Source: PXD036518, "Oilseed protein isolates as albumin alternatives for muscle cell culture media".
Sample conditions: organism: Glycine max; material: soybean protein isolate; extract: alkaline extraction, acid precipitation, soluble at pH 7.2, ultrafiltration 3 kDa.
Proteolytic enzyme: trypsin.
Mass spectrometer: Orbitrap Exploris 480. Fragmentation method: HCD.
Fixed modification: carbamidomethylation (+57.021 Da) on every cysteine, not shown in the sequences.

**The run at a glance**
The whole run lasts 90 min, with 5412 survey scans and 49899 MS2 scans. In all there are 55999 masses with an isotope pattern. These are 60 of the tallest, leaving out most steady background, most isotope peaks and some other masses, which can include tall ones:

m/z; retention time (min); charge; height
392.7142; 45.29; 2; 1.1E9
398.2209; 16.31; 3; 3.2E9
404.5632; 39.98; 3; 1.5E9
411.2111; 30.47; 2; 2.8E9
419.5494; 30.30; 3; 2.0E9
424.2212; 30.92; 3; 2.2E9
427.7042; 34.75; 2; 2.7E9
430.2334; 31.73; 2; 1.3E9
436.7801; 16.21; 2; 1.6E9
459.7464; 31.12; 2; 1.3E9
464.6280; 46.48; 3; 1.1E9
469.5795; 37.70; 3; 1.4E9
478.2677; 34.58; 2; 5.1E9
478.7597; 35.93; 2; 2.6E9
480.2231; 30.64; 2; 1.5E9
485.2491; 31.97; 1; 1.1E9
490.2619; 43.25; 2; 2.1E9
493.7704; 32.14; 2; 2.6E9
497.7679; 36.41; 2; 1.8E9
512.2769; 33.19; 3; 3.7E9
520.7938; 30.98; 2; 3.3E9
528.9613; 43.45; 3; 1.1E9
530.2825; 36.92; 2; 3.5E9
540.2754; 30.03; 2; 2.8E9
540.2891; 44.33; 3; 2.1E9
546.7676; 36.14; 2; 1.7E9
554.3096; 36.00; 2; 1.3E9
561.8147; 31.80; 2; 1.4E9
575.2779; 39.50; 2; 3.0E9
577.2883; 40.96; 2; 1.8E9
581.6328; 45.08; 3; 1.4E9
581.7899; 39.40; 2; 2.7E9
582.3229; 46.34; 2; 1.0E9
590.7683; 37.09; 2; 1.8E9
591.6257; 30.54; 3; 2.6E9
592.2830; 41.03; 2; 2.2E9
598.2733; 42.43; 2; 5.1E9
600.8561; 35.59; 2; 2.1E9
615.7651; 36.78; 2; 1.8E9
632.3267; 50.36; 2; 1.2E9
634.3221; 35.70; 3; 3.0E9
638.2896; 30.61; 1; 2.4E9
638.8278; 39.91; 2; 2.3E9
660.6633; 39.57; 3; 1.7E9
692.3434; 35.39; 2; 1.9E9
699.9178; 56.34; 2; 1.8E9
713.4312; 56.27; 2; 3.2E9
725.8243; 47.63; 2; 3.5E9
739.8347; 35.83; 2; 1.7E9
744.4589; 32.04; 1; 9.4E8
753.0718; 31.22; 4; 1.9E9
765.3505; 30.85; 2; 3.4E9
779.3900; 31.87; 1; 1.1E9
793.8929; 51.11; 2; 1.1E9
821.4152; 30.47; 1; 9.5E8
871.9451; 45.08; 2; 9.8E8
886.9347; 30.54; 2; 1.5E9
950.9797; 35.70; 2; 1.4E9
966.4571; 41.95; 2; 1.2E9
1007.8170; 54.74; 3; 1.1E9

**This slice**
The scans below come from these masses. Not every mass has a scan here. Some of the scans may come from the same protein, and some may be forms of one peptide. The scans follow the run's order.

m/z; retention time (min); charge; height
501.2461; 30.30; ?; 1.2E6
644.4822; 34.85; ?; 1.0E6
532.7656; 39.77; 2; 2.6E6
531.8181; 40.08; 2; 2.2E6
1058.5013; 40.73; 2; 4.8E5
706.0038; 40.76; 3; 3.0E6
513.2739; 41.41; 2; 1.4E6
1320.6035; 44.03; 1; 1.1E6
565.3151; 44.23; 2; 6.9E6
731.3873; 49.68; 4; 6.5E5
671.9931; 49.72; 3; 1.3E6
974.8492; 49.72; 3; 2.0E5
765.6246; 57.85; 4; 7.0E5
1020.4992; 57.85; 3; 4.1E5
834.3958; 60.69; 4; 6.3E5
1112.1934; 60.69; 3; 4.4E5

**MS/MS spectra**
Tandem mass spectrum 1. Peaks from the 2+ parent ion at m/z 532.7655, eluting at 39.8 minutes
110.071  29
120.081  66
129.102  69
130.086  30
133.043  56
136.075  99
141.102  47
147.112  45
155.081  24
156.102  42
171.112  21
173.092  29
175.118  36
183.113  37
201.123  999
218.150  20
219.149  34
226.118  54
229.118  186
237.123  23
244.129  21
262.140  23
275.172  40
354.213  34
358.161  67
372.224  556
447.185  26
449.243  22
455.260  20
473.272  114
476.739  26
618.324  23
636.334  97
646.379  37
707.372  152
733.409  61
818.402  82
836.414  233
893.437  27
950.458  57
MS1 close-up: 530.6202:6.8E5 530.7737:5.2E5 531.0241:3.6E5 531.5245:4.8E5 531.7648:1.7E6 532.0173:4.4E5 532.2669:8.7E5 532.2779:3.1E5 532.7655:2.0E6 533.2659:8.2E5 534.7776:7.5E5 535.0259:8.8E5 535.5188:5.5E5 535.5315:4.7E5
Fragment matches: y1 +K (147.112), y2 +A (218.150), y3 +G (275.172), y4 +P (372.224), y5 +T (473.272), y6 +Y (636.334), y7 +A (707.372), y8 +E (836.414), b2 +DI (229.118), b3 +E (358.161), y1-18 (129.102), y1-17 (130.086), y4-18 (354.213), y5-18 (455.260), y6-18 (618.324), y8-18 (818.402), a2 (201.123), PG internal (155.081), PGA internal (226.118), imm Y (136.075)
Possible sequences:
#1 DIEAYTPGAK, high
Protein: Peroxiredoxin (LOC100820616, I1KRJ7)

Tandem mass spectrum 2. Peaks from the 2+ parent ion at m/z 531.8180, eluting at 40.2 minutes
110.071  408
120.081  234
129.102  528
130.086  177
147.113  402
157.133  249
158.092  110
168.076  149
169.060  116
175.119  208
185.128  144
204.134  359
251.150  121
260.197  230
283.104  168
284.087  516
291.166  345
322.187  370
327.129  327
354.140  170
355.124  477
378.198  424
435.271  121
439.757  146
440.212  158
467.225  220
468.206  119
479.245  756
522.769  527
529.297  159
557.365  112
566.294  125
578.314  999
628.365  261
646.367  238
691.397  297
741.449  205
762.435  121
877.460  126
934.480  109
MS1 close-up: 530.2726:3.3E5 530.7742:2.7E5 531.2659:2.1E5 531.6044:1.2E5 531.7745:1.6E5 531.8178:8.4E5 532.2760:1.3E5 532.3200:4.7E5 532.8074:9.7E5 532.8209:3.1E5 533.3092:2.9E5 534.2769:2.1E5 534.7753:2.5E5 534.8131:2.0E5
Fragment matches: y1 +K (147.113), y2 +L (260.197), y5 +GPD (529.297), y6 +V (628.365), y7 +I (741.449), y8^2 +H (439.757), b2 +AL (185.128), b3 +H (322.187), b4 +I (435.271), y1-18 (129.102), y1-17 (130.086), a2 (157.133), imm H (110.071)
Possible sequences:
#1 ALHIVGPDLK, high
Protein: Peroxiredoxin (LOC100820616, I1KRJ7)

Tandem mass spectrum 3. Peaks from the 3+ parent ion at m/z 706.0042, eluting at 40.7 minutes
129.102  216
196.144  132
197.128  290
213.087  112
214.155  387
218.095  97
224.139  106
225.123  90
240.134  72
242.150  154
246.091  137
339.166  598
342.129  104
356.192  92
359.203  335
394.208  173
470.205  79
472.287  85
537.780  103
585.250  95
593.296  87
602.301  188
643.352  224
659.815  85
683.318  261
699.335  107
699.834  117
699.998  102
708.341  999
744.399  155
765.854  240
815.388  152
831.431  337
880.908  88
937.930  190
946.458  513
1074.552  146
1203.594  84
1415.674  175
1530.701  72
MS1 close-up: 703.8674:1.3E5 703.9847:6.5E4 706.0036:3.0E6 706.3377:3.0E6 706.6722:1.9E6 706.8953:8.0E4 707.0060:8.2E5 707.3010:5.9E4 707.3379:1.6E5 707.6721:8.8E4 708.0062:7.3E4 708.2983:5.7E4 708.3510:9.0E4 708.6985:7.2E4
Fragment matches: y3 +PSR (359.203), y4 +L (472.287), y6 +GN (643.352), y7 +T (744.399), y8 +S (831.431), y9 +D (946.458), y10 +K (1074.552), y10^2 (537.780), y11 +E (1203.594), y11^2 (602.301), y12^2 +D (659.815), y13 +P (1415.674), y13^2 (708.341), y15^2 +VD (815.388), y16^2 +M (880.908), y17^2 +N (937.930), b2 +QL (242.150), b3 +N (356.192), y11-18^2 (593.296), y13-18^2 (699.335), y13-17^2 (699.834), b2-18 (224.139), b2-17 (225.123), b3-17 (339.166), b4-17 (470.205), b6-18 (683.318), a2 (214.155), prec-18^3 (699.998), DP internal (213.087), NM-28 internal (218.095), NM internal (246.091), PDE internal (342.129), PDEKD internal (585.250)
Possible sequences:
#1 QLNMVDPDEKDSTGNLPSR, high
Protein: Peroxiredoxin (LOC100820616, I1KRJ7)

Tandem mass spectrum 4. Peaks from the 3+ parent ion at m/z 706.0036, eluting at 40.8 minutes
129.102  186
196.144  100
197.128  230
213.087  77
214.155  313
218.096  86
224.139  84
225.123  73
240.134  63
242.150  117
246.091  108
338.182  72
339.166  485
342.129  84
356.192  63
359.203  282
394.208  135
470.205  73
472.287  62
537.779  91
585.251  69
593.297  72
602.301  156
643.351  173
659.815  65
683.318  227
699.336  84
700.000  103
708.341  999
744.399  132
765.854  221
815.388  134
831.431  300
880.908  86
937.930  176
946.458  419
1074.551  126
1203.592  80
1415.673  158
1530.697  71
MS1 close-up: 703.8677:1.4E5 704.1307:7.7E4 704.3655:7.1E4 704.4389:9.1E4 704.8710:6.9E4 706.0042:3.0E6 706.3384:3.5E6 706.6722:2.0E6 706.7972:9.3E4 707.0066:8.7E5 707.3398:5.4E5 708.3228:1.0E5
The same precursor as scan 3 and at about the same time. The peaks in common include scan 3's y11, y11^2, y12^2, y13, y13^2, y15^2, y16^2 and y17^2.
Fragment matches: y3 +PSR (359.203), y4 +L (472.287), y6 +GN (643.351), y7 +T (744.399), y8 +S (831.431), y9 +D (946.458), y10 +K (1074.551), y10^2 (537.779), y11 +E (1203.592), y11^2 (602.301), y12^2 +D (659.815), y13 +P (1415.673), y13^2 (708.341), y15^2 +VD (815.388), y16^2 +M (880.908), y17^2 +N (937.930), b2 +QL (242.150), b3 +N (356.192), y11-18^2 (593.297), y13-18^2 (699.336), b2-18 (224.139), b2-17 (225.123), b3-18 (338.182), b3-17 (339.166), b4-17 (470.205), b6-18 (683.318), a2 (214.155), prec-18^3 (700.000), DP internal (213.087), NM-28 internal (218.096), NM internal (246.091), PDE internal (342.129), PDEKD internal (585.251)
Possible sequences:
#1 QLNMVDPDEKDSTGNLPSR, high
Protein: Peroxiredoxin (LOC100820616, I1KRJ7)

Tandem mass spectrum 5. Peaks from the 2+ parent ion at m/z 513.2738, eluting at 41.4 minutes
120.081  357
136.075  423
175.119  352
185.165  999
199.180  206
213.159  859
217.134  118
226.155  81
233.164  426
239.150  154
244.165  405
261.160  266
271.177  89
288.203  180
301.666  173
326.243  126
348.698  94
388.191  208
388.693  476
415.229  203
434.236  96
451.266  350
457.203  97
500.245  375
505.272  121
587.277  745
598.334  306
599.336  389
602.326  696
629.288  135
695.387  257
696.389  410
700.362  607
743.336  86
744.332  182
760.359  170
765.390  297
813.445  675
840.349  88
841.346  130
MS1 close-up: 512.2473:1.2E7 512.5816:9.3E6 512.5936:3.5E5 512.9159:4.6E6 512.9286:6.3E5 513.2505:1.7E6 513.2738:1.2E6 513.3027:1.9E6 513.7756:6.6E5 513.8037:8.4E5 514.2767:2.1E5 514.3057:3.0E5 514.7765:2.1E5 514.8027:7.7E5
Fragment matches: y1 +R (175.119), y4 +TTG (434.236), y5 +A (505.272), y6 +P (602.326), y6^2 (301.666), y7 +Y (765.390), b2 +FL (261.160), a2 (233.164), imm F (120.081), imm Y (136.075)
Possible sequences:
#1 FLYPATTGR, high
Protein: Peroxiredoxin (LOC100820616, I1KRJ7)

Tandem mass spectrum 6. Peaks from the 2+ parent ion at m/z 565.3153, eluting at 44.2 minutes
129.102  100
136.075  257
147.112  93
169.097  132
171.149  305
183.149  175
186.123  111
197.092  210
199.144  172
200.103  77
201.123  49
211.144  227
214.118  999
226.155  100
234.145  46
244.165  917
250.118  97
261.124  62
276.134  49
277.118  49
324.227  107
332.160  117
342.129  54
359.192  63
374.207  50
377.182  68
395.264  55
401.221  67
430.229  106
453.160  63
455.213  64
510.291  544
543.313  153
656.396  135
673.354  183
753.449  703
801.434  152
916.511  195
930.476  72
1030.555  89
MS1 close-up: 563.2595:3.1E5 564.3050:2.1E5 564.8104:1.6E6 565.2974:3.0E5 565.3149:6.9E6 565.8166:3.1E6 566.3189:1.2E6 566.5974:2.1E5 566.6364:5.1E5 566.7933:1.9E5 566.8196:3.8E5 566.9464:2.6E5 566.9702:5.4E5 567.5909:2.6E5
Fragment matches: y1 +K (147.112), y2 +P (244.165), y3 +D (359.192), y4 +A (430.229), y5 +I (543.313), y6 +I (656.396), y7 +P (753.449), y8 +Y (916.511), y9 +N (1030.555), b2 +VN (214.118), b3 +Y (377.182), y1-18 (129.102), y2-18 (226.155), b2-17 (197.092), a2 (186.123), PI-28 internal (183.149), PI internal (211.144), YP internal (261.124), PII internal (324.227), YPI internal (374.207), PIIA internal (395.264), PIIAD internal (510.291), imm Y (136.075)
Possible sequences:
#1 VNYPIIADPK, high
Protein: Peroxiredoxin (LOC100820616, I1KRJ7)

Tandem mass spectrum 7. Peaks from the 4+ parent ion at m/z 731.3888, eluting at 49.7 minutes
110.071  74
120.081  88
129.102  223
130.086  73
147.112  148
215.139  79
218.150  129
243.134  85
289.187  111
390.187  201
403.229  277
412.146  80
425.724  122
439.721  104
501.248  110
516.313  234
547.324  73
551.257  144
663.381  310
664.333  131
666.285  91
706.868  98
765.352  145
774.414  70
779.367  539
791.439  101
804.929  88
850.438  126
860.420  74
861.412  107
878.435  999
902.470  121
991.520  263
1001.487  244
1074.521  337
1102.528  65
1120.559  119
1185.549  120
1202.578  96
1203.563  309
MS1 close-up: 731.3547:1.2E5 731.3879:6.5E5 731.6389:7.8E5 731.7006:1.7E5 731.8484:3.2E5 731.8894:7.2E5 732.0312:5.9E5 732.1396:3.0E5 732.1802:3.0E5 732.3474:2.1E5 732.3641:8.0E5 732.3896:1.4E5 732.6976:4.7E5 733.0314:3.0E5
Fragment matches: y1 +K (147.112), y2 +A (218.150), y9 (1001.487), y9^2 (501.248), y10 +T (1102.528), b5 (547.324), b13^2 (706.868), b15^2 +PV (804.929), b25^3 (902.470), y1-18 (129.102), y1-17 (130.086), imm F (120.081)
Possible sequences:
#1 FKVATPANWKPGDPVVITPDVTNEQAK, fairly high
Protein: Peroxiredoxin (LOC100820616, I1KRJ7)

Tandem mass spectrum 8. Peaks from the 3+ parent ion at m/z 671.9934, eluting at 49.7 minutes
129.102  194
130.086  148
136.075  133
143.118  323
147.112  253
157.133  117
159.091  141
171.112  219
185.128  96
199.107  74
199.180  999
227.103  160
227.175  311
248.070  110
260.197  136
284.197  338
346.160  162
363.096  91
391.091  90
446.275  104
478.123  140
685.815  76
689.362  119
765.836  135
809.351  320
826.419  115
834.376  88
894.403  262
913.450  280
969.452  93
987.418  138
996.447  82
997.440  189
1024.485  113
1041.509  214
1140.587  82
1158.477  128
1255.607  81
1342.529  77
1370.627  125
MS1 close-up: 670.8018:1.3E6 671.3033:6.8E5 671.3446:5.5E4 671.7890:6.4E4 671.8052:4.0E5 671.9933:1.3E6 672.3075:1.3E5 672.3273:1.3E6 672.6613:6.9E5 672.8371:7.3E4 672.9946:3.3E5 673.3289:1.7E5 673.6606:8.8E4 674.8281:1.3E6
Fragment matches: y1 +K (147.112), y2 +I (260.197), y3 +W (446.275), y5 +NE (689.362), y6 +H (826.419), y7 +S (913.450), y8 +Q (1041.509), y9 +V (1140.587), y10 +D (1255.607), y11 +D (1370.627), y11^2 (685.815), y12^2 +C (765.836), y13^2 +S (809.351), y15^2 +GL (894.403), b2 +LL (227.175), b3 +G (284.197), y1-18 (129.102), y1-17 (130.086), y8-17 (1024.485), a2 (199.180), LG-28 internal (143.118), LG internal (171.112), SC internal (248.070), SCD internal (363.096), CDD internal (391.091), SCDD internal (478.123), imm W (159.091)
Possible sequences:
#1 LLGLSCDDVQSHNEWIK, high
Protein: Peroxiredoxin (LOC100820616, I1KRJ7)

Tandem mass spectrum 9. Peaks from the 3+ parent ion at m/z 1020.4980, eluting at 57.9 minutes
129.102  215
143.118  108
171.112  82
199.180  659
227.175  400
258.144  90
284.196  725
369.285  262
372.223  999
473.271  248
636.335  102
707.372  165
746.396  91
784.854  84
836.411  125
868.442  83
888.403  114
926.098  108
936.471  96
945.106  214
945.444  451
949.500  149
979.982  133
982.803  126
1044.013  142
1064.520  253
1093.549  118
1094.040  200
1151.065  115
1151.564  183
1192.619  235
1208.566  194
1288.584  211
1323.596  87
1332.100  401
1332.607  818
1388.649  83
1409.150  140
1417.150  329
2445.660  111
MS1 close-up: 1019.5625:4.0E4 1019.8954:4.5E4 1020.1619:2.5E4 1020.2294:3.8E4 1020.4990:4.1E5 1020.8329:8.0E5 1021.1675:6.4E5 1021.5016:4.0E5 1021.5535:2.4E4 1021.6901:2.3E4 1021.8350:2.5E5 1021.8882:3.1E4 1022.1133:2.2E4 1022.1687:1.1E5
Compared with scan 8, the neutral mass is about 1045.51 Da heavier. Recurring here: scan 8's b2 and b3. Shifted by that mass, divided by the ion's charge: scan 8's y1 to 1192.619 (y11 here), y11^2 to 1208.566 (y21^2 here), y12^2 to 1288.584 (y22^2 here), y13^2 to 1332.100 (y23^2 here), y15^2 to 1417.150 (y25^2 here).
Fragment matches: y4 (372.223), y5 +T (473.271), y6 +Y (636.335), y7 +A (707.372), y8 +E (836.411), y9 +I (949.500), y10 +D (1064.520), y11 +K (1192.619), y13^2 +WI (746.396), y16^2 +HNE (936.471), y17^2 +S (979.982), y18^2 +Q (1044.013), y19^2 +V (1093.549), y20^2 +D (1151.065), y21^2 +D (1208.566), y22^2 +C (1288.584), y23^2 +S (1332.100), y24^2 +L (1388.649), y24^3 (926.098), y25^2 +G (1417.150), y25^3 (945.106), y26^3 +L (982.803), b2 +LL (227.175), b3 +G (284.196), b14^2 (784.854), y1-18 (129.102), y3-17 (258.144), y23-17^2 (1323.596), a2 (199.180), LG-28 internal (143.118), LG internal (171.112), y25^3 13C (945.444), y20^2 13C (1151.564), y23^2 13C (1332.607)
Possible sequences:
#1 LLGLSCDDVQSHNEWIKDIEAYTPGAK, high
Protein: Peroxiredoxin (LOC100820616, I1KRJ7)

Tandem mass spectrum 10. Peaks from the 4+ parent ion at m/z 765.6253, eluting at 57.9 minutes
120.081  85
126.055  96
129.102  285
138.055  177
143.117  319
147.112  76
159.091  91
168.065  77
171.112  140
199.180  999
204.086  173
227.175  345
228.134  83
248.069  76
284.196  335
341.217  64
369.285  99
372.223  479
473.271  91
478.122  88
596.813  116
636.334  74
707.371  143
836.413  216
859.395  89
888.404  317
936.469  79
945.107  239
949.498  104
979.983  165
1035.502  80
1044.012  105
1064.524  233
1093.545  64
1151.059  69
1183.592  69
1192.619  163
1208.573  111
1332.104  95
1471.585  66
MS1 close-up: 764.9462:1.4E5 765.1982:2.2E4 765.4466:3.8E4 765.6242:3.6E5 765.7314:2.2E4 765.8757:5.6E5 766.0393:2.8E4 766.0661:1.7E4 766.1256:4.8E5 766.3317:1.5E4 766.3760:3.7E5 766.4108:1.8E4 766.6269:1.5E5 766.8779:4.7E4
The same neutral mass as scan 9, in a different charge state and at about the same time. Shared peaks include scan 9's y16^2, y17^2, y18^2, y19^2, y20^2, y21^2, y23^2 and y25^3.
Fragment matches: y1 +K (147.112), y4 +PGA (372.223), y5 +T (473.271), y6 +Y (636.334), y7 +A (707.371), y8 +E (836.413), y9 +I (949.498), y10 +D (1064.524), y11 +K (1192.619), y11^2 (596.813), y16^2 (936.469), y17^2 +S (979.983), y18^2 +Q (1044.012), y19^2 +V (1093.545), y20^2 +D (1151.059), y21^2 +D (1208.573), y22^3 +C (859.395), y23^2 +S (1332.104), y23^3 (888.404), y25^3 +GL (945.107), b2 +LL (227.175), b3 +G (284.196), y1-18 (129.102), y5-18^2 (228.134), y18-17^2 (1035.502), a2 (199.180), LG-28 internal (143.117), LG internal (171.112), SC internal (248.069), SCDD internal (478.122), imm W (159.091)
Possible sequences:
#1 LLGLSCDDVQSHNEWIKDIEAYTPGAK, high
Protein: Peroxiredoxin (LOC100820616, I1KRJ7)

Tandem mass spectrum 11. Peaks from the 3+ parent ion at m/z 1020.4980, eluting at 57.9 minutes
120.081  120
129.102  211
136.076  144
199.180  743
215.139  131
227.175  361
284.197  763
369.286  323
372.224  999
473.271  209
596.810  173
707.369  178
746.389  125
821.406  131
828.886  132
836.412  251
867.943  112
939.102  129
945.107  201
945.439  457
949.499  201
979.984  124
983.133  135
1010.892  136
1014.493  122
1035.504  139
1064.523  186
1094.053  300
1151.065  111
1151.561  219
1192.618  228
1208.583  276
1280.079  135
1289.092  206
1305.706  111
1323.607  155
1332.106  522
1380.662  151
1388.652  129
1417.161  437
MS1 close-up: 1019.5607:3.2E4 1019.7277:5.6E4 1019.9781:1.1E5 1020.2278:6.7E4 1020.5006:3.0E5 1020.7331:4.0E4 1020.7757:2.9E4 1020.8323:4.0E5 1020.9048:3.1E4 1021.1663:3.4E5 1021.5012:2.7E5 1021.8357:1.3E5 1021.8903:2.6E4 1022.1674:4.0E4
The same precursor as scan 9 and at about the same time. The peaks in common include that scan's y13^2, y17^2, y20^2, y21^2, y23^2, y24^2, y25^2 and y25^3.
Fragment matches: y4 (372.224), y5 +T (473.271), y7 +AY (707.369), y8 +E (836.412), y9 +I (949.499), y10 +D (1064.523), y11 +K (1192.618), y11^2 (596.810), y12 +I (1305.706), y13^2 +W (746.389), y15^2 +NE (867.943), y17^2 +SH (979.984), y20^2 +DVQ (1151.065), y21^2 +D (1208.583), y23^2 +SC (1332.106), y24^2 +L (1388.652), y25^2 +G (1417.161), y25^3 (945.107), b2 +LL (227.175), b3 +G (284.197), y1-18 (129.102), y18-17^2 (1035.504), y22-17^2 (1280.079), a2 (199.180), prec-18^3 (1014.493), imm Y (136.076), y25^3 13C (945.439), y20^2 13C (1151.561)
Possible sequences:
#1 LLGLSCDDVQSHNEWIKDIEAYTPGAK, high
Protein: Peroxiredoxin (LOC100820616, I1KRJ7)

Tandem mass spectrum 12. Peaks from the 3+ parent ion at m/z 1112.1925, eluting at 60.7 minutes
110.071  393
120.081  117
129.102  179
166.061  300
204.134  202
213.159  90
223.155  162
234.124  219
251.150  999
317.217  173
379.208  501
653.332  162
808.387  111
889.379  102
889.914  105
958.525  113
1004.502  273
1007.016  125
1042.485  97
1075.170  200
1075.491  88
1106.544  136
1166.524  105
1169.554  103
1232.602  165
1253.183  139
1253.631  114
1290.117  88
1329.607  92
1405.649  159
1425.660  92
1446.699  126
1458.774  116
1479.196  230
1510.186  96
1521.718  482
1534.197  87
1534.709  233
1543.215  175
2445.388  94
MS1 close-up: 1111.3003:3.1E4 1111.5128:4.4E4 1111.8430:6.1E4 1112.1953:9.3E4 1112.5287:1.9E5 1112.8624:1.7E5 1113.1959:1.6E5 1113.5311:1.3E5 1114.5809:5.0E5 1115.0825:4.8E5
Fragment matches: y2 +GK (204.134), y3 +L (317.217), y7 (808.387), y9 +PV (1004.502), y14 (1521.718), b2 +LH (251.150), b3 +Q (379.208), b11 (1329.607), y1-18 (129.102), y27-17^2 (1534.197), b12-17 (1425.660), a2 (223.155), imm H (110.071), imm F (120.081), y27-17^2 13C (1534.709)
Possible sequences:
#1 LHQFCADGWTILFSHPGDFTPVCTTELGK, fairly high
Protein: Peroxiredoxin (LOC100820616, I1KRJ7)

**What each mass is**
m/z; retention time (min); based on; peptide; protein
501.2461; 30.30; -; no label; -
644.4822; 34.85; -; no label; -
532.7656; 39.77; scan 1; DIEAYTPGAK; Peroxiredoxin (I1KRJ7)
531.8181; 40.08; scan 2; ALHIVGPDLK; Peroxiredoxin (I1KRJ7)
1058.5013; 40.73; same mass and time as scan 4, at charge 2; QLNMVDPDEKDSTGNLPSR; Peroxiredoxin (I1KRJ7)
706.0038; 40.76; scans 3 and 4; QLNMVDPDEKDSTGNLPSR; Peroxiredoxin (I1KRJ7)
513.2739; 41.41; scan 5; FLYPATTGR; Peroxiredoxin (I1KRJ7)
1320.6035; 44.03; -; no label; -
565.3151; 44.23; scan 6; VNYPIIADPK; Peroxiredoxin (I1KRJ7)
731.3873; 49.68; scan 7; FKVATPANWKPGDPVVITPDVTNEQAK; Peroxiredoxin (I1KRJ7)
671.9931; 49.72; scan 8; LLGLSCDDVQSHNEWIK; Peroxiredoxin (I1KRJ7)
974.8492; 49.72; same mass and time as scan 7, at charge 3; FKVATPANWKPGDPVVITPDVTNEQAK; Peroxiredoxin (I1KRJ7)
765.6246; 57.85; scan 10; LLGLSCDDVQSHNEWIKDIEAYTPGAK; Peroxiredoxin (I1KRJ7)
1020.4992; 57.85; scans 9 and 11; LLGLSCDDVQSHNEWIKDIEAYTPGAK; Peroxiredoxin (I1KRJ7)
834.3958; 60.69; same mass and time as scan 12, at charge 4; LHQFCADGWTILFSHPGDFTPVCTTELGK; Peroxiredoxin (I1KRJ7)
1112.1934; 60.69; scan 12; LHQFCADGWTILFSHPGDFTPVCTTELGK; Peroxiredoxin (I1KRJ7)

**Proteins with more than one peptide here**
- Scans 1, 2, 3, 4, 5, 6, 7, 8, 9, 10, 11 and 12: 9 peptides of Peroxiredoxin (LOC100820616, I1KRJ7). These scans cover residues 24-52, 67-103, 109-137, 142-150 and 168-194 of its 218 residues.